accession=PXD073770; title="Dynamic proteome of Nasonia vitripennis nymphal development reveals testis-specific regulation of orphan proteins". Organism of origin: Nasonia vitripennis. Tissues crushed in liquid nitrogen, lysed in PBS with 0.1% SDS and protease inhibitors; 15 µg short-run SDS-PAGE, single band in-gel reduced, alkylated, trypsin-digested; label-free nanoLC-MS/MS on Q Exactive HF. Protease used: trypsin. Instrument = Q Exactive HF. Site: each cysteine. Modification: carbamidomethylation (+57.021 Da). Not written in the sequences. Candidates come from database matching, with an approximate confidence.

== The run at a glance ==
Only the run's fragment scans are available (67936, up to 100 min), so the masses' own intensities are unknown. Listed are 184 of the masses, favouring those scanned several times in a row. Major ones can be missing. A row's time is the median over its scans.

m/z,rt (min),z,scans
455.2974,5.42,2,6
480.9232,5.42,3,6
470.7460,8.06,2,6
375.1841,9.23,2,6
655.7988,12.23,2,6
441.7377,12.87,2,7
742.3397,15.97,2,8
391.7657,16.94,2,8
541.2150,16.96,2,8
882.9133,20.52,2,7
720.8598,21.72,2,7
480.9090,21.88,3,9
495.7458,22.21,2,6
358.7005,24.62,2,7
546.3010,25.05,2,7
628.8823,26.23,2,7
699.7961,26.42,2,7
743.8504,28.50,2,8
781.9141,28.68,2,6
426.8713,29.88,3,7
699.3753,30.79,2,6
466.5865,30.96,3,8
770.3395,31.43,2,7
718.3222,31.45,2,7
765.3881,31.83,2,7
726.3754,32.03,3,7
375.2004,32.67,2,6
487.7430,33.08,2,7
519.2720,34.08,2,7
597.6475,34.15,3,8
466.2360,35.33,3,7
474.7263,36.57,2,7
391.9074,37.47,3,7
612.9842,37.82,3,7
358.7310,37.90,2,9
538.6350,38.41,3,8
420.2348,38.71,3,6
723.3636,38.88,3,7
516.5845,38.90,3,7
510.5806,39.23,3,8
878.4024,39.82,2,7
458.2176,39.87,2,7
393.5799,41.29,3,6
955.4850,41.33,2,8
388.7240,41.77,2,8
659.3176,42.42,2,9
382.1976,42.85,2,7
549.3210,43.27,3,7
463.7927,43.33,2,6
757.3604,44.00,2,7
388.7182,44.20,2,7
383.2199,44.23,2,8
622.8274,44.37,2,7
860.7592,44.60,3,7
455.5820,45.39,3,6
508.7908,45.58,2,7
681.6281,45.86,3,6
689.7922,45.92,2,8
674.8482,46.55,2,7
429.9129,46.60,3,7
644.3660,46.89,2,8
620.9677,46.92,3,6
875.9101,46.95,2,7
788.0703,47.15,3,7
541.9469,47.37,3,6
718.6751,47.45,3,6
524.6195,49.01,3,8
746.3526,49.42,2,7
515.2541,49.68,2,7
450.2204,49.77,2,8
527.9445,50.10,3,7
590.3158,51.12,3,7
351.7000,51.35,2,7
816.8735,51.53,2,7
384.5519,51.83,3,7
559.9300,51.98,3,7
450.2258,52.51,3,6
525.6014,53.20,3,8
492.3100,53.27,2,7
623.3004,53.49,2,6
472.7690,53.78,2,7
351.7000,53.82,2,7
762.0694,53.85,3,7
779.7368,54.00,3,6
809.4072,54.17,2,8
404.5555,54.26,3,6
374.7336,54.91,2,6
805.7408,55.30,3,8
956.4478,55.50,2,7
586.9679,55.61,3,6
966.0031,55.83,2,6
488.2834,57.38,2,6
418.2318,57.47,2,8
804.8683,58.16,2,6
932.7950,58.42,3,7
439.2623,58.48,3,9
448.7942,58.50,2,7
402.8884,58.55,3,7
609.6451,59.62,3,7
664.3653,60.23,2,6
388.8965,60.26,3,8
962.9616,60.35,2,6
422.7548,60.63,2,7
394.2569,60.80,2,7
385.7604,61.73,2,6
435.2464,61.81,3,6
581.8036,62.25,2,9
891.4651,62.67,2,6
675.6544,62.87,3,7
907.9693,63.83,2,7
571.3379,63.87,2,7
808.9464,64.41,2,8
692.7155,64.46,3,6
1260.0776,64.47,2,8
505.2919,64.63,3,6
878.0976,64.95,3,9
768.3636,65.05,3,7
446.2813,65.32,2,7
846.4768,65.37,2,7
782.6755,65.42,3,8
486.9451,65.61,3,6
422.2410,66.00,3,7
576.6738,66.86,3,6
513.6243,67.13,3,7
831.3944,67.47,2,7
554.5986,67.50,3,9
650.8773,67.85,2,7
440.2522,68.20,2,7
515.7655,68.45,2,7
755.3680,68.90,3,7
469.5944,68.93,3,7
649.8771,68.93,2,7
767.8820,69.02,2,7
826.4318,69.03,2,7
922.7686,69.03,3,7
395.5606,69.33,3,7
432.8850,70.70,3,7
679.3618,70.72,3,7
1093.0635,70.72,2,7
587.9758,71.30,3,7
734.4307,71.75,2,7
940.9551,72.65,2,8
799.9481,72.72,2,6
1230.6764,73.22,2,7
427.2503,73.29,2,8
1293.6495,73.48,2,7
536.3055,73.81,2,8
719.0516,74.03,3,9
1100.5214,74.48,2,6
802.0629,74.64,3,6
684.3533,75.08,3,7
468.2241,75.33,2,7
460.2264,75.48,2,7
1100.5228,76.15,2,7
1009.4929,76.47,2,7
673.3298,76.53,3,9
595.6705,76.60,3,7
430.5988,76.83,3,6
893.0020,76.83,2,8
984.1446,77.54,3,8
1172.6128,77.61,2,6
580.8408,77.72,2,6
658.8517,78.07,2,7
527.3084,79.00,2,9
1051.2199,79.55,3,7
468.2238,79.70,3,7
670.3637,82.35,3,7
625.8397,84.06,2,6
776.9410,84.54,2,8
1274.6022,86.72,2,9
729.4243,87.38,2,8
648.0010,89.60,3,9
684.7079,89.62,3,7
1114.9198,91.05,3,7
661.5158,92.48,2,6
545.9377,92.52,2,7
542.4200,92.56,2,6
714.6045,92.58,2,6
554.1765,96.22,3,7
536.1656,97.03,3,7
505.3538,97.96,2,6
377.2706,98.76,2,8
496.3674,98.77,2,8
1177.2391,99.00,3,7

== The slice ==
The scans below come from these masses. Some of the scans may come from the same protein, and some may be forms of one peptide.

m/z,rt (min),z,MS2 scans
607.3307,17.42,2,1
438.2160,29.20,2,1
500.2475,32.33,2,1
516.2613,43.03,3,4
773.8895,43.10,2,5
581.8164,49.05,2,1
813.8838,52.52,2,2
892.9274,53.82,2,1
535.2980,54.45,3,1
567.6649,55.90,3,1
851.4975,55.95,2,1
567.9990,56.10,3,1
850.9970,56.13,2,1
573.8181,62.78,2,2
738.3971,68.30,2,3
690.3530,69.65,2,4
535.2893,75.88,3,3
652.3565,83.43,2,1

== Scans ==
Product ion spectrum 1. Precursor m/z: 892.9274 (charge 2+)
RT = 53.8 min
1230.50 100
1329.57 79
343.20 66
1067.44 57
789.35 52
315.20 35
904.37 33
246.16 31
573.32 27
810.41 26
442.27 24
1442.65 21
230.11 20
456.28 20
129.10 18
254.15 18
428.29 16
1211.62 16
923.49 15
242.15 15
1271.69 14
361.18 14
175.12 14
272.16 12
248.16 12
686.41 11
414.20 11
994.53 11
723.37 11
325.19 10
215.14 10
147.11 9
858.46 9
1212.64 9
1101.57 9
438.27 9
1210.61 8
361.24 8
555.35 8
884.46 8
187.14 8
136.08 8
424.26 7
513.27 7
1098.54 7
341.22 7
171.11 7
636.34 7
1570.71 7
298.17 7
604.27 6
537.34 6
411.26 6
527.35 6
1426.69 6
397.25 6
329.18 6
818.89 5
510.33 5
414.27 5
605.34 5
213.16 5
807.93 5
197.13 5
Peak identities: y(1) +R at 175.12 | y(2) +A at 246.16 | y(3) +D at 361.18 | y(5) +QD at 604.27 | y(7) +GQ at 789.35 | y(8) +D at 904.37 | y(9) +Y at 1067.44 | y(10) +Y at 1230.50 | y(11) +V at 1329.57 | y(12) +I at 1442.65 | y(14) +GA at 1570.71 | b(2) +LT at 215.14 | b(3) +G at 272.16 | b(4) +A at 343.20 | b(5) +I at 456.28 | b(6) +V at 555.35 | b(2)-H2O at 197.13 | b(3)-H2O at 254.15 | b(4)-H2O at 325.19 | b(5)-H2O at 438.27 | b(6)-H2O at 537.34 | a(2) at 187.14 | a(4) at 315.20 | a(5) at 428.29 | a(6) at 527.35 | internal IV at 213.16 | internal TGA at 230.11 | internal GAI at 242.15 | internal GAIV at 341.22 | imm Y at 136.08
Leading candidate: LTGAIVYYDGQQDDAR, 0.99
From: Glycerol-3-phosphate dehydrogenase (100113822, A0A7M7QC69)
Probable second peptide in the scan: VAENVGIDKGDIPDLTK [z=2] - y(1) at 147.11 | b(2) at 171.11 | y(2) at 248.16 | y(3) at 361.24 | b(4) at 414.20 | b(5) at 513.27 | y(5) at 573.32 | y(6) at 686.41 | y(8) at 858.46 | b(11) at 1098.54 | y(10) at 1101.57 | b(12) at 1211.62 | y(12) at 1271.69

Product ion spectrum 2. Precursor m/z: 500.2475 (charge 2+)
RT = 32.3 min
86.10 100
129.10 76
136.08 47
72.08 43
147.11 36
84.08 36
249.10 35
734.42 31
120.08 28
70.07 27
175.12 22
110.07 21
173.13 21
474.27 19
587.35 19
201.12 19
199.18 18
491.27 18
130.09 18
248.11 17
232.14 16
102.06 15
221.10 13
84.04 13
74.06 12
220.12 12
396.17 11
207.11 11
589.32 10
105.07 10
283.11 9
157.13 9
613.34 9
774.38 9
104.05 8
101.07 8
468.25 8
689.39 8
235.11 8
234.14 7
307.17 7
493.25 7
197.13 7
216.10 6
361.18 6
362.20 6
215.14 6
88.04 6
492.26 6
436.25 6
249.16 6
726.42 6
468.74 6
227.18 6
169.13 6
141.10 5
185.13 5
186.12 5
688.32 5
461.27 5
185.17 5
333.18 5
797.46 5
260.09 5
Peak identities: y(1) +K at 147.11 | y(2) +S at 234.14 | y(4) +AG at 362.20 | y(5) +V at 461.27 | y(7) +DI at 689.39 | y(1)-H2O at 129.10 | y(1)-NH3 at 130.09 | a(2) at 283.11 | prec-CH4SO++ at 468.25 | internal AGS at 216.10 | imm V at 72.08 | imm K-NH3 at 84.08 | imm L/I at 86.10 | imm D at 88.04 | imm M at 104.05 | imm Y at 136.08
Leading candidate: M(+15.99)YDIVAGSK, 0.60
From: Glycerol-3-phosphate dehydrogenase (100113822, A0A7M7QC69), if the peptide is right
Probable second peptide in the scan: QHFILEGR [z=2] - y(1) at 175.12 | y(2) at 232.14 | y(3) at 361.18 | y(4) at 474.27 | y(5) at 587.35 | y(6) at 734.42

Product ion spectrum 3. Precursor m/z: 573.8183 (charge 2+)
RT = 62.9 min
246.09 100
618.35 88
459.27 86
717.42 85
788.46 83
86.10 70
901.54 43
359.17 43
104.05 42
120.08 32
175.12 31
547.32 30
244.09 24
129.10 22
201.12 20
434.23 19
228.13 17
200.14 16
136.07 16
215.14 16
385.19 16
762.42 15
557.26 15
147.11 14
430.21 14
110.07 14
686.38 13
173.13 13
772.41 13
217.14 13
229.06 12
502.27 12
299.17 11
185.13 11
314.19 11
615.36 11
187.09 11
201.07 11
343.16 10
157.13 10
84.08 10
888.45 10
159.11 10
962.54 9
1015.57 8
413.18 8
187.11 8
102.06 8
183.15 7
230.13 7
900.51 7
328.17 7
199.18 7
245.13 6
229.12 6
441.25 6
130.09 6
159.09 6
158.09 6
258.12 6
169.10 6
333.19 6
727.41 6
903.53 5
Peak identities: y(1) +R at 175.12 | y(3) +AS at 333.19 | y(4) +T at 434.23 | y(5) +L at 547.32 | y(6) +A at 618.35 | y(7) +V at 717.42 | y(8) +A at 788.46 | y(9) +L at 901.54 | b(2) +MN at 246.09 | b(3) +L at 359.17 | b(4) +A at 430.21 | y(1)-NH3 at 158.09 | b(2)-NH3 at 229.06 | b(4)-NH3 at 413.18 | internal LA-CO at 157.13 | internal LA at 185.13 | internal NL-CO at 200.14 | internal LT at 215.14 | internal NL at 228.13 | internal NLA at 299.17 | imm L/I at 86.10 | imm M at 104.05
Leading candidate: MNLAVALTASR, 0.99
From: Glycerol-3-phosphate dehydrogenase (100113822, A0A7M7QC69)

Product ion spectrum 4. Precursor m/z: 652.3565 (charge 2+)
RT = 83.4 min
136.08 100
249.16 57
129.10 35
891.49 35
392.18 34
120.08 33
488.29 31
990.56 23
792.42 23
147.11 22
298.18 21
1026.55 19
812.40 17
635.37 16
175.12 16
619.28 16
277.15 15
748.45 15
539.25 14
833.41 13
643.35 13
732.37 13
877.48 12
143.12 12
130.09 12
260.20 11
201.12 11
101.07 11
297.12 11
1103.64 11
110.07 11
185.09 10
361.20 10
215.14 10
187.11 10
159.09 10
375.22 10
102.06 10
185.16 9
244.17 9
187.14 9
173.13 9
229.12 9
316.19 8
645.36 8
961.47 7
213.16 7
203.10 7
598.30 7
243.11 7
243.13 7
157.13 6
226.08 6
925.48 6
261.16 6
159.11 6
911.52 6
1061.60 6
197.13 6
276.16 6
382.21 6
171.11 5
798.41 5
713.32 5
Peak identities: y(1) +K at 147.11 | y(2) +L at 260.20 | y(4) +PM at 488.29 | y(5) +F at 635.37 | y(6) +L at 748.45 | y(7) +E at 877.48 | y(8) +L at 990.56 | y(9) +A at 1061.60 | b(2) +QN at 243.11 | y(1)-H2O at 129.10 | y(1)-NH3 at 130.09 | b(2)-NH3 at 226.08 | b(3)-NH3 at 297.12 | b(5)-NH3 at 539.25 | b(7)-H2O at 798.41 | a(1) at 101.07 | prec-H2O++ at 643.35 | imm E at 102.06 | imm F at 120.08
Leading candidate: QNALELFPMLK, 0.99
From: Glycerol-3-phosphate dehydrogenase (100113822, A0A7M7QC69)

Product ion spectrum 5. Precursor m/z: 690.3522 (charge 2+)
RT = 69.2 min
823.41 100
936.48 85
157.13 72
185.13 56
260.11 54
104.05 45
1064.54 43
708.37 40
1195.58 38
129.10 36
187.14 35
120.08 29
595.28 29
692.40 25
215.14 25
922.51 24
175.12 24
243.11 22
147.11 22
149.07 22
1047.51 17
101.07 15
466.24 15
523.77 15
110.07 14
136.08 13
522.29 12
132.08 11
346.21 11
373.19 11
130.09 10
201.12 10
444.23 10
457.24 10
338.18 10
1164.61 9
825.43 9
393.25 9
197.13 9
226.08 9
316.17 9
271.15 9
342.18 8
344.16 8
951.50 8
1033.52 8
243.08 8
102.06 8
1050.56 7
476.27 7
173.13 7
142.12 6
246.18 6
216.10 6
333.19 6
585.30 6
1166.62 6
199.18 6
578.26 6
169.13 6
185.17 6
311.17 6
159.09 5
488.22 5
Peak identities: y(1) +R at 175.12 | y(2) +Y at 338.18 | y(3) +Q at 466.24 | y(4) +E at 595.28 | y(5) +I at 708.37 | y(7) +LD at 936.48 | y(8) +Q at 1064.54 | y(9) +M at 1195.58 | b(2) +AI at 185.13 | b(3) +M at 316.17 | b(4) +Q at 444.23 | y(4)-NH3 at 578.26 | y(8)-NH3 at 1047.51 | y(8)-H2O++ at 523.77 | a(2) at 157.13 | internal MQ at 260.11 | internal IMQ at 373.19 | internal MQLD at 488.22 | imm Q at 101.07 | imm E at 102.06 | imm M at 104.05 | imm Y at 136.08
Leading candidate: AIMQLDIEQYR, 0.99
From: Glycerol-3-phosphate dehydrogenase (100113822, A0A7M7QC69)

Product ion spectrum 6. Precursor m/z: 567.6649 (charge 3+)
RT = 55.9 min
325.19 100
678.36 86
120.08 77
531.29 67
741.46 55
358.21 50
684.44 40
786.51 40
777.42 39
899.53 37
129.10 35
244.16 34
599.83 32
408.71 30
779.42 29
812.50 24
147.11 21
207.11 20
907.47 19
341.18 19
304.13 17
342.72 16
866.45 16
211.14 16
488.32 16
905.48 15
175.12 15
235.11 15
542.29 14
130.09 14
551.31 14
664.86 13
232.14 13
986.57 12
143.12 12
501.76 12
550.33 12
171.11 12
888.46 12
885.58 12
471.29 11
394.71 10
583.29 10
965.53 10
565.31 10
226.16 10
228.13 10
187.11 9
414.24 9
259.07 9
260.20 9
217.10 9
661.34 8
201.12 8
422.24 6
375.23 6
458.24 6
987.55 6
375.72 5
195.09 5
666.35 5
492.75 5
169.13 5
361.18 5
Peak identities: y(1) +K at 147.11 | y(2) +L at 260.20 | y(4)++ +NL at 244.16 | y(7) +SVL at 786.51 | y(8) +V at 885.58 | b(2) +HG at 195.09 | b(6) at 565.31 | b(8)++ +NH at 408.71 | b(9)++ +V at 458.24 | b(10)++ +S at 501.76 | b(13)++ +VLN at 664.86 | y(1)-H2O at 129.10 | y(1)-NH3 at 130.09 | b(7)-H2O at 661.34 | b(10)-H2O++ at 492.75 | b(11)-H2O++ at 542.29
Leading candidate: HGATVVNHVSVLNLLK, 0.99
From: Glycerol-3-phosphate dehydrogenase (100113822, A0A7M7QC69)
Probable second peptide in the scan: FSSAGPVLSIR [z=2] - y(1) at 175.12 | b(2) at 235.11 | y(3) at 375.23 | y(4) at 488.32 | y(6) at 684.44 | y(7) at 741.46 | y(8) at 812.50 | y(9) at 899.53 | y(10) at 986.57

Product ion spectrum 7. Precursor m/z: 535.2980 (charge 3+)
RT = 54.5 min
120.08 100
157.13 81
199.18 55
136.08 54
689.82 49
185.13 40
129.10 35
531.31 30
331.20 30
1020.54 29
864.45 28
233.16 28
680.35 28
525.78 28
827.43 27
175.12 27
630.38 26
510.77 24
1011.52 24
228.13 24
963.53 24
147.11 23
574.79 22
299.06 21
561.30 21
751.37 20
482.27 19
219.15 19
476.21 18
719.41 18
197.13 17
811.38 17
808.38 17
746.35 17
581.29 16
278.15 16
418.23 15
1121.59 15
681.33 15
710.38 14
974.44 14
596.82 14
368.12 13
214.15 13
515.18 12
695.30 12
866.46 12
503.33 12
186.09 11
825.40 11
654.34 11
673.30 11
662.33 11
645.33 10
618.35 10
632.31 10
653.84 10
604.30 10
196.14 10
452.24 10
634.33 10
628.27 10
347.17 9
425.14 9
Peak identities: y(1) +K at 147.11 | y(4) +SIR at 503.33 | y(5) +D at 618.35 | y(6) +T at 719.41 | y(7) +F at 866.46 | y(8) +P at 963.53 | y(8)++ at 482.27 | y(9) +G at 1020.54 | y(9)++ at 510.77 | y(10) +T at 1121.59 | y(10)++ at 561.30 | y(11)++ +A at 596.82 | y(12)++ +N at 653.84 | y(13)++ +I at 710.38 | b(2) +AI at 185.13 | y(1)-H2O at 129.10 | y(12)-NH3++ at 645.33 | a(2) at 157.13 | imm F at 120.08 | y(12)++ M+1 at 654.34
Leading candidate: AIINATGPFTDSIRK, 0.99
From: Glycerol-3-phosphate dehydrogenase (100113822, A0A7M7QC69)
Probable second peptide in the scan: VGHGTLDMYVLSPSK [z=3] - y(3) at 331.20 | y(4) at 418.23 | y(5) at 531.31 | y(6) at 630.38 | b(8) at 811.38 | b(9) at 974.44

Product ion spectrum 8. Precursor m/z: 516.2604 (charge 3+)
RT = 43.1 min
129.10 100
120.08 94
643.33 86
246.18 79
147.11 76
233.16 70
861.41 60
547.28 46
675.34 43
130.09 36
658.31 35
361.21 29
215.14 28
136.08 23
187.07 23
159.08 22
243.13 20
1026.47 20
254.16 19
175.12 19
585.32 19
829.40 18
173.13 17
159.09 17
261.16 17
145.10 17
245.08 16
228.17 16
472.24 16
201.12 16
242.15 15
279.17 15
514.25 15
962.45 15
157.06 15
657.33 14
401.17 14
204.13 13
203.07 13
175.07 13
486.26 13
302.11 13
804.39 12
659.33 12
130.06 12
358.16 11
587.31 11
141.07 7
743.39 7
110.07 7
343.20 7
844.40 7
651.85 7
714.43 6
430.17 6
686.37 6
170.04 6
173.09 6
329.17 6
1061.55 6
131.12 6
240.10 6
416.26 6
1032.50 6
Peak identities: y(1) +K at 147.11 | y(2) +V at 246.18 | y(3) +D at 361.21 | y(4) +W at 547.28 | y(5) +Q at 675.34 | y(6) +E at 804.39 | y(7) +G at 861.41 | y(8) +T at 962.45 | b(2) +VK at 228.17 | b(3) +D at 343.20 | b(4) +E at 472.24 | b(5) +L at 585.32 | b(6) +T at 686.37 | b(7) +G at 743.39 | y(1)-H2O at 129.10 | y(1)-NH3 at 130.09 | y(5)-H2O at 657.33 | y(5)-NH3 at 658.31 | y(5)-H2O++ at 329.17 | internal DEL at 358.16 | internal QWD at 430.17 | internal KDEL at 486.26 | imm W at 159.09
Leading candidate: VKDELTGEQWDVK, 0.90
From: Glycerol-3-phosphate dehydrogenase (100113822, A0A7M7QC69)

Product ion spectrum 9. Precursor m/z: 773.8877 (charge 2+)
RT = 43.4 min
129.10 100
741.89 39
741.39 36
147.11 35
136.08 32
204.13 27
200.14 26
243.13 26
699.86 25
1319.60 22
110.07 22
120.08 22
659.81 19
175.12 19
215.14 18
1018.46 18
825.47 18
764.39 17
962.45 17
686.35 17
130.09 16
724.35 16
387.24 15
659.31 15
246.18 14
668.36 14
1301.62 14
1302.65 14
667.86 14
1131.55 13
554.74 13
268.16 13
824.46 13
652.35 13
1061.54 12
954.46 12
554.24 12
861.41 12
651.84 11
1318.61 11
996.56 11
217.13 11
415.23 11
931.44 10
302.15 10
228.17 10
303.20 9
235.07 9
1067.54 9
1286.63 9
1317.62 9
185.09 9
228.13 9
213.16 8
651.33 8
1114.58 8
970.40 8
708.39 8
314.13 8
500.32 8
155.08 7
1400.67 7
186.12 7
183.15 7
The same neutral mass as scan 8, at another charge and at about the same time. The peaks in common include that scan's b(2), y(1), y(2), y(7) and y(8).
Peak identities: y(1) +K at 147.11 | y(2) +V at 246.18 | y(7) at 861.41 | y(8) +T at 962.45 | y(11) +DEL at 1319.60 | y(12)++ +K at 724.35 | b(2) +VK at 228.17 | b(12) at 1400.67 | y(1)-H2O at 129.10 | y(1)-NH3 at 130.09 | b(6)-H2O at 668.36
Leading candidate: VKDELTGEQWDVK, 0.90
From: Glycerol-3-phosphate dehydrogenase (100113822, A0A7M7QC69)
Probable second peptide in the scan: FPGLLSHQESM(+15.99)VGK [z=2] - y(2) at 204.13 | b(3) at 302.15 | y(3) at 303.20 | b(4) at 415.23 | y(9) at 1018.46 | y(10) at 1131.55

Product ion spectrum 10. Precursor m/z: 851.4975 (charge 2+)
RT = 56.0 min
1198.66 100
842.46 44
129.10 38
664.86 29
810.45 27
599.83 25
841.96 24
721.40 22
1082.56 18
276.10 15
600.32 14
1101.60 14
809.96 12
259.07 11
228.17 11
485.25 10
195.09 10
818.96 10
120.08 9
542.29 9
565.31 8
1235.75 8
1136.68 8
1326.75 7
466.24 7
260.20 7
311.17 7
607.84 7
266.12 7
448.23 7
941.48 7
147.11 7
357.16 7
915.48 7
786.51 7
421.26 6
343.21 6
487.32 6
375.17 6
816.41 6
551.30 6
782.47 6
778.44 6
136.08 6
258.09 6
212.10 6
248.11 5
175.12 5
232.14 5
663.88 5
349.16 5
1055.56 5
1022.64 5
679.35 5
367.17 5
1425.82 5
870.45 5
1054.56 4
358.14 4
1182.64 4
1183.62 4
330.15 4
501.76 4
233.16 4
Peak identities: y(1) +K at 147.11 | y(2) +L at 260.20 | y(4) +NL at 487.32 | y(7) +SVL at 786.51 | y(9) +HV at 1022.64 | y(10) +N at 1136.68 | y(11) +V at 1235.75 | y(15)++ at 782.47 | b(2) +HG at 195.09 | b(3) +A at 266.12 | b(4) +T at 367.17 | b(5) +V at 466.24 | b(6) +V at 565.31 | b(7) +N at 679.35 | b(8) +H at 816.41 | b(9) +V at 915.48 | b(10)++ +S at 501.76 | b(12)++ +VL at 607.84 | b(13)++ +N at 664.86 | b(14)++ +L at 721.40 | y(1)-H2O at 129.10 | b(3)-H2O at 248.11 | b(4)-H2O at 349.16 | b(5)-H2O at 448.23 | b(11)-H2O++ at 542.29
Leading candidate: HGATVVNHVSVLNLLK with an M+1 precursor, 0.99
From: Glycerol-3-phosphate dehydrogenase (100113822, A0A7M7QC69)

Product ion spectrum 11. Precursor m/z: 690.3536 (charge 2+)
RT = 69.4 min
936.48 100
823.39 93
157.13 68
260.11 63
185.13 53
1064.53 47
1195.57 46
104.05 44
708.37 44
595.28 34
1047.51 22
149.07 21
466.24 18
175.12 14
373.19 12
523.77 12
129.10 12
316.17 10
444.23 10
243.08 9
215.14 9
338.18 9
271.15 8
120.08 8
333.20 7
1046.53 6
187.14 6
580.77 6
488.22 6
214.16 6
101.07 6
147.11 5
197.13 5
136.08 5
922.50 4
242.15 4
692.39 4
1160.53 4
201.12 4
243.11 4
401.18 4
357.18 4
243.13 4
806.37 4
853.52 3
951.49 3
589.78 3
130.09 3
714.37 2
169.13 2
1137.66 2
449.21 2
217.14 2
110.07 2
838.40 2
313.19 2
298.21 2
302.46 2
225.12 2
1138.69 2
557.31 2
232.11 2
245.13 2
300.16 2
The same precursor as scan 5 and at about the same time. Shared peaks include that scan's y(1), y(2), y(3), y(4), y(5), y(7), y(8) and y(9).
Peak identities: y(1) +R at 175.12 | y(2) +Y at 338.18 | y(3) +Q at 466.24 | y(4) +E at 595.28 | y(5) +I at 708.37 | y(6) +D at 823.39 | y(7) +L at 936.48 | y(8) +Q at 1064.53 | y(9) +M at 1195.57 | b(2) +AI at 185.13 | b(3) +M at 316.17 | b(4) +Q at 444.23 | b(5) +L at 557.31 | y(3)-NH3 at 449.21 | y(6)-NH3 at 806.37 | y(8)-H2O at 1046.53 | y(8)-NH3 at 1047.51 | y(8)-H2O++ at 523.77 | y(9)-NH3++ at 589.78 | a(2) at 157.13 | internal QL-CO at 214.16 | internal IE-CO at 215.14 | internal IM-CO at 217.14 | internal IE-H2O at 225.12 | internal MQ-CO at 232.11 | internal QL at 242.15 | internal IE at 243.13 | internal IM at 245.13 | internal MQ at 260.11 | internal QLD at 357.18 | internal IMQ at 373.19 | internal MQLD at 488.22 | imm Q at 101.07 | imm M at 104.05 | imm Y at 136.08
Leading candidate: AIMQLDIEQYR, 0.99
From: Glycerol-3-phosphate dehydrogenase (100113822, A0A7M7QC69)

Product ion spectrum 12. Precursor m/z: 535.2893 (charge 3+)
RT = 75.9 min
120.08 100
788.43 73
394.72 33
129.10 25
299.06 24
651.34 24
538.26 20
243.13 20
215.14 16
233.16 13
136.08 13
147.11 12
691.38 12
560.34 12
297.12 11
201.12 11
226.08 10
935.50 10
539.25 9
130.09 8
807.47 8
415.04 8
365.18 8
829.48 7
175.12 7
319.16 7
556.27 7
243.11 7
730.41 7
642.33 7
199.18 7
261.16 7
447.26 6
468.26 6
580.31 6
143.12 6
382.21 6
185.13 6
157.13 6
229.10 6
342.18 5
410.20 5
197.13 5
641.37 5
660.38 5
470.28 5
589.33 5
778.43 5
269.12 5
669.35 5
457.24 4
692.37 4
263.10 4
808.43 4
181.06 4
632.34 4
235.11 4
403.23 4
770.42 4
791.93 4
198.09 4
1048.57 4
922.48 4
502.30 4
Against scan 4, the neutral mass is about 300.15 Da heavier. Shared peaks include scan 4's b(2) and y(1). Moved by the same mass: scan 4's y(2) to 560.34 (y(5) here), y(4) to 788.43 (y(7) here), y(5) to 935.50 (y(8) here), y(6) to 1048.57 (y(9) here).
Peak identities: y(1) +K at 147.11 | y(3) +GD at 319.16 | y(4) +K at 447.26 | y(5) +L at 560.34 | y(6) +M at 691.38 | y(7) +P at 788.43 | y(7)++ at 394.72 | y(8) +F at 935.50 | y(8)++ at 468.26 | y(9) +L at 1048.57 | b(2) +QN at 243.11 | b(5) +ALE at 556.27 | b(6) +L at 669.35 | y(1)-H2O at 129.10 | y(1)-NH3 at 130.09 | y(7)-H2O at 770.42 | y(10)-H2O++ at 580.31 | b(2)-NH3 at 226.08 | b(3)-NH3 at 297.12 | b(4)-NH3 at 410.20 | b(5)-H2O at 538.26 | b(5)-NH3 at 539.25 | b(6)-H2O at 651.34 | internal AL-CO at 157.13 | internal AL at 185.13 | internal LE-CO at 215.14 | internal PM at 229.10 | internal LF-CO at 233.16 | internal LE at 243.13 | internal LF at 261.16 | internal PML at 342.18 | internal PMLK at 470.28 | internal PMLKGD at 642.33 | imm F at 120.08
Leading candidate: QNALELFPMLKGDK, 0.99
From: Glycerol-3-phosphate dehydrogenase (100113822, A0A7M7QC69)

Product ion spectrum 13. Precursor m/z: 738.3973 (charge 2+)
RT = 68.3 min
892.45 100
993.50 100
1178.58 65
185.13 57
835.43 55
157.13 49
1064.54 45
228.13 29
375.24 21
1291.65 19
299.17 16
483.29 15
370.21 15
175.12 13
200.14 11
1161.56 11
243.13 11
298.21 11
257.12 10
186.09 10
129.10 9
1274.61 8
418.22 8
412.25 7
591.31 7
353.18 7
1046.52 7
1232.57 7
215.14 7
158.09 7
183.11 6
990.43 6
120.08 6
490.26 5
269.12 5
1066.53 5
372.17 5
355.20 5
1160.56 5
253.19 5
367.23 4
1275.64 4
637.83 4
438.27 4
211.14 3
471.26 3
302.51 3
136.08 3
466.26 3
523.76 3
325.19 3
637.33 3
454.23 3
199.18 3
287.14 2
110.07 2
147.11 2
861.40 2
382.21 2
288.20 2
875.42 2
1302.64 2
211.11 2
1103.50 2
Compared with scan 7, this peptide measures about 128.09 Da lighter. The peaks in common include that scan's b(2). Shifted by that mass, divided by the ion's charge: that scan's y(4) to 375.24 (y(3) here), y(5) to 490.26 (y(4) here), y(6) to 591.31 (y(5) here), y(8) to 835.43 (y(7) here), y(8)++ to 418.22 (y(7)++ here).
Peak identities: y(1) +R at 175.12 | y(2) +I at 288.20 | y(3) +S at 375.24 | y(4) +D at 490.26 | y(5) +T at 591.31 | y(7) +PF at 835.43 | y(7)++ at 418.22 | y(8) +G at 892.45 | y(9) +T at 993.50 | y(10) +A at 1064.54 | y(11) +N at 1178.58 | y(12) +I at 1291.65 | b(2) +AI at 185.13 | b(3) +I at 298.21 | b(4) +N at 412.25 | b(5) +A at 483.29 | y(1)-NH3 at 158.09 | y(8)-NH3 at 875.42 | y(10)-H2O at 1046.52 | y(10)-H2O++ at 523.76 | y(11)-H2O at 1160.56 | y(12)-H2O++ at 637.33 | y(12)-NH3++ at 637.83 | b(5)-NH3 at 466.26 | a(2) at 157.13 | internal NA at 186.09 | internal IN-CO at 200.14 | internal IN at 228.13 | internal NAT-H2O at 269.12 | internal NAT at 287.14 | internal INA at 299.17 | imm F at 120.08
Leading candidate: AIINATGPFTDSIR, 0.99
From: Glycerol-3-phosphate dehydrogenase (100113822, A0A7M7QC69)
Probable second peptide in the scan: IEELEEEVEAER [z=2] - b(2) at 243.13 | b(3) at 372.17 | y(7) at 861.40 | y(8) at 990.43 | y(10) at 1232.57

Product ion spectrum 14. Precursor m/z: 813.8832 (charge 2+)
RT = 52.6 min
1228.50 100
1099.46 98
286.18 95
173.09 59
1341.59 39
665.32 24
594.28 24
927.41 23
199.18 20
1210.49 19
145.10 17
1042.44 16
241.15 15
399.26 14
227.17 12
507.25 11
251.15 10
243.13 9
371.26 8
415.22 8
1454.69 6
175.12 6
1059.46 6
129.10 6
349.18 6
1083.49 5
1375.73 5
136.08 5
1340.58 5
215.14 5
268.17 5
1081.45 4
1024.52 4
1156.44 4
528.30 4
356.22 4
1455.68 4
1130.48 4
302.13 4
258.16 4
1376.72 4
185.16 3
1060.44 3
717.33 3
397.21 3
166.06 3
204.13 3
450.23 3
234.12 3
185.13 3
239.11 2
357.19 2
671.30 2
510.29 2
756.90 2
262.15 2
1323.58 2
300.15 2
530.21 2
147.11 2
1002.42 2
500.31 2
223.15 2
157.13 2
Peak identities: y(1) +R at 175.12 | y(2) +S at 262.15 | y(3) +S at 349.18 | y(4) +T at 450.23 | y(5) +G at 507.25 | y(6) +S at 594.28 | y(7) +A at 665.32 | y(9) +DF at 927.41 | y(10) +D at 1042.44 | y(11) +G at 1099.46 | y(12) +E at 1228.50 | y(13) +I at 1341.59 | y(13)++ at 671.30 | b(2) +TA at 173.09 | b(3) +L at 286.18 | b(4) +I at 399.26 | b(5) +E at 528.30 | y(11)-H2O at 1081.45 | y(12)-H2O at 1210.49 | y(13)-H2O at 1323.58 | b(3)-H2O at 268.17 | b(5)-H2O at 510.29 | a(2) at 145.10 | a(4) at 371.26 | a(5) at 500.31 | internal AL-CO at 157.13 | internal AL at 185.13 | internal LI-CO at 199.18 | internal IE-CO at 215.14 | internal LI at 227.17 | internal IE at 243.13 | internal IEG at 300.15 | internal LIE at 356.22
Leading candidate: TALIEGDDFASGTSSR, 0.99
From: Glycerol-3-phosphate dehydrogenase (100113822, A0A7M7QC69)

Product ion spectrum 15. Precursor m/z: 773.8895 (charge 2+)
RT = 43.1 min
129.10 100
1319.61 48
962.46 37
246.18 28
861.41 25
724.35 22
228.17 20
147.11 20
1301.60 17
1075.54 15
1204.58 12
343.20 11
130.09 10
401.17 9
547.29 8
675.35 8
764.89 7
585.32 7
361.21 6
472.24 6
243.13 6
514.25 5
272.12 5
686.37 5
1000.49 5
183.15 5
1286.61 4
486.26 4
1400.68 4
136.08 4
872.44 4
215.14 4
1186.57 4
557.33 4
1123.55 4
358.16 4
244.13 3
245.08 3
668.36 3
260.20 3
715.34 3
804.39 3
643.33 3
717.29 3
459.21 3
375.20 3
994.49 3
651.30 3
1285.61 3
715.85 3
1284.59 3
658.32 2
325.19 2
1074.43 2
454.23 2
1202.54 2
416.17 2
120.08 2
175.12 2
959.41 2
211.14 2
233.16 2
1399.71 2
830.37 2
Same precursor as scan 9 and at about the same time. The peaks in common include scan 9's b(2), y(1), y(2), y(7), y(8), y(11) and y(12)++.
Peak identities: y(1) +K at 147.11 | y(2) +V at 246.18 | y(3) +D at 361.21 | y(4) +W at 547.29 | y(5) +Q at 675.35 | y(6) +E at 804.39 | y(7) +G at 861.41 | y(8) +T at 962.46 | y(9) +L at 1075.54 | y(10) +E at 1204.58 | y(11) +D at 1319.61 | y(12)++ +K at 724.35 | b(2) +VK at 228.17 | b(3) +D at 343.20 | b(4) +E at 472.24 | b(5) +L at 585.32 | b(6) +T at 686.37 | b(8) +GE at 872.44 | b(9) +Q at 1000.49 | b(10) +W at 1186.57 | b(11) +D at 1301.60 | b(11)++ at 651.30 | y(1)-H2O at 129.10 | y(1)-NH3 at 130.09 | y(5)-NH3 at 658.32 | b(2)-NH3 at 211.14 | b(3)-H2O at 325.19 | b(4)-H2O at 454.23 | b(6)-H2O at 668.36 | a(5) at 557.33 | prec-H2O++ at 764.89 | internal LT at 215.14 | internal EL at 243.13 | internal KD at 244.13 | internal DE at 245.08 | internal DEL at 358.16 | internal TGEQ at 416.17 | internal DELT at 459.21 | internal KDEL at 486.26
Leading candidate: VKDELTGEQWDVK, 0.99
From: Glycerol-3-phosphate dehydrogenase (100113822, A0A7M7QC69)

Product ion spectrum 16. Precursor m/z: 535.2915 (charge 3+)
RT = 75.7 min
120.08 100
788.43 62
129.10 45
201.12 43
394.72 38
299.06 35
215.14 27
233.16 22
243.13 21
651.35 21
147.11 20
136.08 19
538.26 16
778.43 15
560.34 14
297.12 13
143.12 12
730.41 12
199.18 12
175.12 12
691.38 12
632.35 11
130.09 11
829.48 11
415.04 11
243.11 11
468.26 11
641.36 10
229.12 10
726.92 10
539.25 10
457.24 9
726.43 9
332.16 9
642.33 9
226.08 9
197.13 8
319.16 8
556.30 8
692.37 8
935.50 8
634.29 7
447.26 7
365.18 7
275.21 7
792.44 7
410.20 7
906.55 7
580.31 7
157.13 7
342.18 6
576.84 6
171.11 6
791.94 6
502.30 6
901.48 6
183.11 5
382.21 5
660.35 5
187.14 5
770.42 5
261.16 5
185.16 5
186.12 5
Same precursor as scan 12 and at about the same time. Recurring here: scan 12's y(3), y(4), y(5), y(6), y(7), y(7)++, y(8) and y(8)++.
Peak identities: y(1) +K at 147.11 | y(3) +GD at 319.16 | y(4) +K at 447.26 | y(5) +L at 560.34 | y(6) +M at 691.38 | y(7) +P at 788.43 | y(7)++ at 394.72 | y(8) +F at 935.50 | y(8)++ at 468.26 | b(2) +QN at 243.11 | y(1)-H2O at 129.10 | y(1)-NH3 at 130.09 | y(7)-H2O at 770.42 | y(10)-H2O++ at 580.31 | b(2)-NH3 at 226.08 | b(3)-NH3 at 297.12 | b(4)-NH3 at 410.20 | b(5)-H2O at 538.26 | b(5)-NH3 at 539.25 | b(6)-H2O at 651.35 | internal KG at 186.12 | internal LE-CO at 215.14 | internal LF-CO at 233.16 | internal LE at 243.13 | internal LF at 261.16 | internal PML at 342.18 | internal PMLKGD at 642.33 | imm F at 120.08
Leading candidate: QNALELFPMLKGDK, 0.90
From: Glycerol-3-phosphate dehydrogenase (100113822, A0A7M7QC69)

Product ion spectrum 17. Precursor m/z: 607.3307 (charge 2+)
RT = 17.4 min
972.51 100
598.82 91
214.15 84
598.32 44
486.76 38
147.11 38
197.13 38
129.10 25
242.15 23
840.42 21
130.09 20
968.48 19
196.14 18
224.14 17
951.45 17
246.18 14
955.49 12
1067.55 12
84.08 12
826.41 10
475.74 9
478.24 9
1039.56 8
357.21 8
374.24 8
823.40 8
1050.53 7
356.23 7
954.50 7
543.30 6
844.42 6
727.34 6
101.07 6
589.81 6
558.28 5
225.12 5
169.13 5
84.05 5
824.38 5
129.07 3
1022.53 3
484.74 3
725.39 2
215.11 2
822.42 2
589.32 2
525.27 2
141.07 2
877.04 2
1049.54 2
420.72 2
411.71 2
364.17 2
Peak identities: y(1) +K at 147.11 | y(2) +V at 246.18 | y(3) +Q at 374.24 | y(8) at 972.51 | y(8)++ at 486.76 | y(9)++ +L at 543.30 | b(2) +QL at 242.15 | b(6) at 725.39 | b(7) +D at 840.42 | b(7)++ at 420.72 | b(8) +Q at 968.48 | b(8)++ at 484.74 | b(9) +V at 1067.55 | y(1)-H2O at 129.10 | y(1)-NH3 at 130.09 | y(3)-H2O at 356.23 | y(3)-NH3 at 357.21 | y(8)-H2O at 954.50 | y(8)-NH3 at 955.49 | y(8)-NH3++ at 478.24 | b(2)-H2O at 224.14 | b(2)-NH3 at 225.12 | b(7)-NH3 at 823.40 | b(7)-H2O++ at 411.71 | b(8)-NH3 at 951.45 | b(8)-H2O++ at 475.74 | b(9)-H2O at 1049.54 | b(9)-NH3 at 1050.53 | b(9)-H2O++ at 525.27 | a(1) at 101.07 | a(2) at 214.15 | prec-H2O++ at 598.32 | prec-NH3++ at 598.82 | internal PTREDQ at 727.34 | imm E-H2O at 84.05 | imm K-NH3 at 84.08
Leading candidate: QLPTREDQVK, 0.99
From: Glycerol-3-phosphate dehydrogenase (100113822, A0A7M7QC69)

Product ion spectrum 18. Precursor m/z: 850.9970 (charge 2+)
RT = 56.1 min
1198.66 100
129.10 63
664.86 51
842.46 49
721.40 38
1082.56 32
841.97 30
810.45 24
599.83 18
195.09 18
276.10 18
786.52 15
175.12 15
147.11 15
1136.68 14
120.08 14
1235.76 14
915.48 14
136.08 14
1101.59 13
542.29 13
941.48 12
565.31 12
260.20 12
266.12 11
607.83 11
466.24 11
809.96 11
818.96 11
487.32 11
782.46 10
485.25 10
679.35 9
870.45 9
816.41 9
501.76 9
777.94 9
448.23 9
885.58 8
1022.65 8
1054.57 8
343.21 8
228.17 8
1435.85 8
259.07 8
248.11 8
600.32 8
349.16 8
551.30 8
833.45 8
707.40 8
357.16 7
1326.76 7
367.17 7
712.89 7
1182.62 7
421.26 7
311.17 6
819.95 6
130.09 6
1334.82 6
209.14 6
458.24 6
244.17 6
The same neutral mass as scan 6, at another charge and at about the same time. Shared peaks include scan 6's b(6), b(9)++, b(10)++, b(13)++, y(1), y(2), y(7) and y(8).
Peak identities: y(1) +K at 147.11 | y(2) +L at 260.20 | y(4) +NL at 487.32 | y(7) +SVL at 786.52 | y(8) +V at 885.58 | y(9) +H at 1022.65 | y(10) +N at 1136.68 | y(11) +V at 1235.76 | y(12) +V at 1334.82 | y(13) +T at 1435.85 | y(15)++ +GA at 782.46 | b(2) +HG at 195.09 | b(3) +A at 266.12 | b(4) +T at 367.17 | b(5) +V at 466.24 | b(6) +V at 565.31 | b(7) +N at 679.35 | b(8) +H at 816.41 | b(9) +V at 915.48 | b(9)++ at 458.24 | b(10)++ +S at 501.76 | b(11) +V at 1101.59 | b(11)++ at 551.30 | b(12)++ +L at 607.83 | b(13)++ +N at 664.86 | b(14)++ +L at 721.40 | b(15)++ +L at 777.94 | y(1)-H2O at 129.10 | y(1)-NH3 at 130.09 | b(3)-H2O at 248.11 | b(4)-H2O at 349.16 | b(5)-H2O at 448.23 | b(11)-H2O++ at 542.29 | b(14)-NH3++ at 712.89
Leading candidate: HGATVVNHVSVLNLLK, 0.99
From: Glycerol-3-phosphate dehydrogenase (100113822, A0A7M7QC69)

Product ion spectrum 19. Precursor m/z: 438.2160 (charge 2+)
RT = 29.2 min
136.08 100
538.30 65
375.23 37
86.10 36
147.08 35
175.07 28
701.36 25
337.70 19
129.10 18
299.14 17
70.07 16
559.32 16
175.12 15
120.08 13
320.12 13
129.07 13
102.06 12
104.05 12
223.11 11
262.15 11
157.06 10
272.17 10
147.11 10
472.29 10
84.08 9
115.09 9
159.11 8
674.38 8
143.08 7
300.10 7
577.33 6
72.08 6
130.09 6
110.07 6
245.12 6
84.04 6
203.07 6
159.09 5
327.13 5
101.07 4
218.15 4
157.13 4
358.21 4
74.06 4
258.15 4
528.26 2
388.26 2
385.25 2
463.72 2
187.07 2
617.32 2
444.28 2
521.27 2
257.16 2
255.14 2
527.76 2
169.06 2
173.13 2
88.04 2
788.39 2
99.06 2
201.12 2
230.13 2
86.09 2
Peak identities: y(1) +R at 175.12 | y(2) +S at 262.15 | y(3) +L at 375.23 | y(4) +Y at 538.30 | y(5) +Y at 701.36 | y(6) +S at 788.39 | b(2) +SS at 175.07 | y(2)-NH3 at 245.12 | y(3)-NH3 at 358.21 | y(4)-NH3 at 521.27 | b(2)-H2O at 157.06 | b(3)-H2O at 320.12 | a(2) at 147.08 | internal LS-CO at 173.13 | internal LS at 201.12 | internal YY-CO at 299.14 | internal YY at 327.13 | imm L/I at 86.10 | imm Y at 136.08
Leading candidate: SSYYLSR, 0.99
From: Glycerol-3-phosphate dehydrogenase (100113822, A0A7M7QC69)

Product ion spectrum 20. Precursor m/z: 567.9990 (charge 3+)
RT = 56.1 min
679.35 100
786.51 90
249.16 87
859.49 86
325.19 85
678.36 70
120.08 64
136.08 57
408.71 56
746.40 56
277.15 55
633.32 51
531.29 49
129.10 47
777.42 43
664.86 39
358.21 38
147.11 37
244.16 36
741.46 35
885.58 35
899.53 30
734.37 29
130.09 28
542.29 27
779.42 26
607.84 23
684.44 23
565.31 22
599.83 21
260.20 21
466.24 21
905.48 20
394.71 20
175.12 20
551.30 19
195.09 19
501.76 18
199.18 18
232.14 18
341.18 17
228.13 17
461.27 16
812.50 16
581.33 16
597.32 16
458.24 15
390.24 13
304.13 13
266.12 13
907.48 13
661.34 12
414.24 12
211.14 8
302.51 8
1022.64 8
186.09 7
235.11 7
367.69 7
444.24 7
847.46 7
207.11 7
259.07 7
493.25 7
Peak identities: y(1) +K at 147.11 | y(2) +L at 260.20 | y(4)++ +NL at 244.16 | y(7) +SVL at 786.51 | y(8) +V at 885.58 | y(9) +H at 1022.64 | b(2) +HG at 195.09 | b(3) +A at 266.12 | b(5) +TV at 466.24 | b(6) +V at 565.31 | b(7) +N at 679.35 | b(8)++ +H at 408.71 | b(9)++ +V at 458.24 | b(10)++ +S at 501.76 | b(11)++ +V at 551.30 | b(12)++ +L at 607.84 | b(13)++ +N at 664.86 | y(1)-H2O at 129.10 | y(1)-NH3 at 130.09 | b(7)-H2O at 661.34 | b(10)-NH3++ at 493.25 | b(11)-H2O++ at 542.29 | internal TVVN at 414.24
Leading candidate: HGATVVNHVSVLNLLK with an M+1 precursor, 0.99
From: Glycerol-3-phosphate dehydrogenase (100113822, A0A7M7QC69)

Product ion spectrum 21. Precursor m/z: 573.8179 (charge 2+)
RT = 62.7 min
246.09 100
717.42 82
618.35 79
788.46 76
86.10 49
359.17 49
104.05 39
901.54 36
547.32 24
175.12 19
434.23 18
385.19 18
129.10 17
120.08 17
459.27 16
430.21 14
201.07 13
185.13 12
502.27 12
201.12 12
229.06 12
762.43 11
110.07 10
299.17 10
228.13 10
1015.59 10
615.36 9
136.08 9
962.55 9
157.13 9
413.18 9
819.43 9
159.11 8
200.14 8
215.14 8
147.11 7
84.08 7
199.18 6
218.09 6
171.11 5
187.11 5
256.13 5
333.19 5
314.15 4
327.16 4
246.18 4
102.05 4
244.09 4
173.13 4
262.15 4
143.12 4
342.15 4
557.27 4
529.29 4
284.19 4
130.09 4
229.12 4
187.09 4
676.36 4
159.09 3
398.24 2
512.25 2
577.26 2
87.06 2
Same precursor as scan 3 and at about the same time. Recurring here: that scan's y(1), y(3), y(4), y(5), y(6), y(7), y(8) and y(9).
Peak identities: y(1) +R at 175.12 | y(2) +S at 262.15 | y(3) +A at 333.19 | y(4) +T at 434.23 | y(5) +L at 547.32 | y(6) +A at 618.35 | y(7) +V at 717.42 | y(8) +A at 788.46 | y(9) +L at 901.54 | y(10) +N at 1015.59 | b(2) +MN at 246.09 | b(3) +L at 359.17 | b(4) +A at 430.21 | b(2)-NH3 at 229.06 | b(3)-NH3 at 342.15 | b(4)-NH3 at 413.18 | b(5)-NH3 at 512.25 | a(2) at 218.09 | internal AV-CO at 143.12 | internal LA-CO at 157.13 | internal AV at 171.11 | internal LA at 185.13 | internal NL-CO at 200.14 | internal LT at 215.14 | internal NL at 228.13 | internal LAV at 284.19 | internal NLA at 299.17 | internal NLAV at 398.24 | imm L/I at 86.10 | imm N at 87.06 | imm M at 104.05
Leading candidate: MNLAVALTASR, 0.99
From: Glycerol-3-phosphate dehydrogenase (100113822, A0A7M7QC69)

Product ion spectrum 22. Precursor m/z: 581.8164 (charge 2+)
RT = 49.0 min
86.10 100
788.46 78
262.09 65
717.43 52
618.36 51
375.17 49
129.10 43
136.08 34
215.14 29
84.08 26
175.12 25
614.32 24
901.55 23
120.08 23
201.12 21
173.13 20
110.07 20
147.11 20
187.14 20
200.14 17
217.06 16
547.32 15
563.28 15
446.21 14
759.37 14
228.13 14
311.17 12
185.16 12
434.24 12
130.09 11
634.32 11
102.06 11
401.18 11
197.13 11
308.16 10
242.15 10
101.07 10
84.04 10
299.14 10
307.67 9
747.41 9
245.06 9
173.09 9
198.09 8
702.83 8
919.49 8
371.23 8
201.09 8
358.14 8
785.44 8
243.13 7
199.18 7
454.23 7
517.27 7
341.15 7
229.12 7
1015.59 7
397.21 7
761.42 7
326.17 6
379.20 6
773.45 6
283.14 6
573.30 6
Against scan 3, this peptide measures about 16.00 Da heavier. Recurring here: scan 3's y(1), y(4), y(5), y(6), y(7), y(8) and y(9). Shifted by that mass: that scan's b(2) to 262.09, b(3) to 375.17, b(4) to 446.21.
Peak identities: y(1) +R at 175.12 | y(4) +TAS at 434.24 | y(5) +L at 547.32 | y(6) +A at 618.36 | y(7) +V at 717.43 | y(8) +A at 788.46 | y(9) +L at 901.55 | y(10) +N at 1015.59 | b(2) +M(+15.99)N at 262.09 | b(3) +L at 375.17 | b(4) +A at 446.21 | b(2)-CH4SO at 198.09 | b(2)-NH3 at 245.06 | b(3)-CH4SO at 311.17 | b(3)-NH3 at 358.14 | prec-NH3++ at 573.30 | internal TA at 173.09 | internal LT-CO at 187.14 | internal LT-H2O at 197.13 | internal NL-CO at 200.14 | internal LT at 215.14 | internal NL at 228.13 | internal AVA at 242.15 | imm L/I at 86.10
Leading candidate: M(+15.99)NLAVALTASR, 0.99
From: Glycerol-3-phosphate dehydrogenase (100113822, A0A7M7QC69)

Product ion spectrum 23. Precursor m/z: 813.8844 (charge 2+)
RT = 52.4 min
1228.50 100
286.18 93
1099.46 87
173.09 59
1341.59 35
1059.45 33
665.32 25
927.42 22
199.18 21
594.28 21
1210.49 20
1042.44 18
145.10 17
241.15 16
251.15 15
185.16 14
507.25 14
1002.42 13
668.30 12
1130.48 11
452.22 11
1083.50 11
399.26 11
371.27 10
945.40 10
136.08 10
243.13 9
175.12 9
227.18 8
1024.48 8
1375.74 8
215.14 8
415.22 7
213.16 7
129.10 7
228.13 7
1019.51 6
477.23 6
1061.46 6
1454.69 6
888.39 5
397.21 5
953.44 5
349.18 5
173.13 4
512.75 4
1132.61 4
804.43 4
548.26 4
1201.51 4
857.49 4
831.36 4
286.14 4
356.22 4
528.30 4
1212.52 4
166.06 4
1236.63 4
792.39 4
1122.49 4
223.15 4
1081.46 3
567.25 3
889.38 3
Same precursor as scan 14 and at about the same time. Recurring here: that scan's y(5), y(6), y(7), y(9), y(10), y(11), y(12) and y(13).
Peak identities: y(1) +R at 175.12 | y(3) +SS at 349.18 | y(5) +GT at 507.25 | y(6) +S at 594.28 | y(7) +A at 665.32 | y(9) +DF at 927.42 | y(10) +D at 1042.44 | y(11) +G at 1099.46 | y(12) +E at 1228.50 | y(13) +I at 1341.59 | y(14) +L at 1454.69 | b(2) +TA at 173.09 | b(3) +L at 286.18 | b(4) +I at 399.26 | y(11)-H2O at 1081.46 | y(12)-H2O at 1210.49 | a(2) at 145.10 | a(4) at 371.27 | internal LI-CO at 199.18 | internal IE-CO at 215.14 | internal LI at 227.18 | internal IE at 243.13 | internal LIE at 356.22
Leading candidate: TALIEGDDFASGTSSR, 0.99
From: Glycerol-3-phosphate dehydrogenase (100113822, A0A7M7QC69)
Probable second peptide in the scan: VLPIHNVGYDGAAAGGGGYTDYNR [z=3] - b(2) at 213.16 | y(3) at 452.22 | y(4) at 567.25 | y(5) at 668.30 | y(6) at 831.36 | y(7) at 888.39 | y(9) at 1002.42 | y(10) at 1059.45 | y(11) at 1130.48

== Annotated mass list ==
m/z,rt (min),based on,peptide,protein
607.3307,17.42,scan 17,QLPTREDQVK,Glycerol-3-phosphate dehydrogenase (A0A7M7QC69)
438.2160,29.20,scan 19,SSYYLSR,Glycerol-3-phosphate dehydrogenase (A0A7M7QC69)
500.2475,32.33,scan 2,M(+15.99)YDIVAGSK (uncertain),"Glycerol-3-phosphate dehydrogenase (A0A7M7QC69), if the peptide is right"
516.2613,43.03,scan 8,VKDELTGEQWDVK,Glycerol-3-phosphate dehydrogenase (A0A7M7QC69)
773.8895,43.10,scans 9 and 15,VKDELTGEQWDVK,Glycerol-3-phosphate dehydrogenase (A0A7M7QC69)
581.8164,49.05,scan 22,M(+15.99)NLAVALTASR,Glycerol-3-phosphate dehydrogenase (A0A7M7QC69)
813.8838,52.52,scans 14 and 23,TALIEGDDFASGTSSR,Glycerol-3-phosphate dehydrogenase (A0A7M7QC69)
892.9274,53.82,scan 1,LTGAIVYYDGQQDDAR,Glycerol-3-phosphate dehydrogenase (A0A7M7QC69)
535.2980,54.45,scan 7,AIINATGPFTDSIRK,Glycerol-3-phosphate dehydrogenase (A0A7M7QC69)
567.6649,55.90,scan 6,HGATVVNHVSVLNLLK,Glycerol-3-phosphate dehydrogenase (A0A7M7QC69)
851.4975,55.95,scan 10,HGATVVNHVSVLNLLK with an M+1 precursor,Glycerol-3-phosphate dehydrogenase (A0A7M7QC69)
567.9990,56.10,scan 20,HGATVVNHVSVLNLLK with an M+1 precursor,Glycerol-3-phosphate dehydrogenase (A0A7M7QC69)
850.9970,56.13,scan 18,HGATVVNHVSVLNLLK,Glycerol-3-phosphate dehydrogenase (A0A7M7QC69)
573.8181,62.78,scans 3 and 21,MNLAVALTASR,Glycerol-3-phosphate dehydrogenase (A0A7M7QC69)
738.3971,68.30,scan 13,AIINATGPFTDSIR,Glycerol-3-phosphate dehydrogenase (A0A7M7QC69)
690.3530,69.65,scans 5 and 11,AIMQLDIEQYR,Glycerol-3-phosphate dehydrogenase (A0A7M7QC69)
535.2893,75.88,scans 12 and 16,QNALELFPMLKGDK,Glycerol-3-phosphate dehydrogenase (A0A7M7QC69)
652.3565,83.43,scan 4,QNALELFPMLK,Glycerol-3-phosphate dehydrogenase (A0A7M7QC69)

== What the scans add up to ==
- Scans 1, 3, 4, 5, 6, 7, 8, 9, 10, 11, 12, 13, 14, 15, 16, 17, 18, 19, 20, 21, 22 and 23: 12 peptides of Glycerol-3-phosphate dehydrogenase (100113822, A0A7M7QC69). These scans cover residues 42-51, 84-99, 114-124, 180-243, 258-270 and 273-287 of its 752 residues. Scan 2 may belong here too.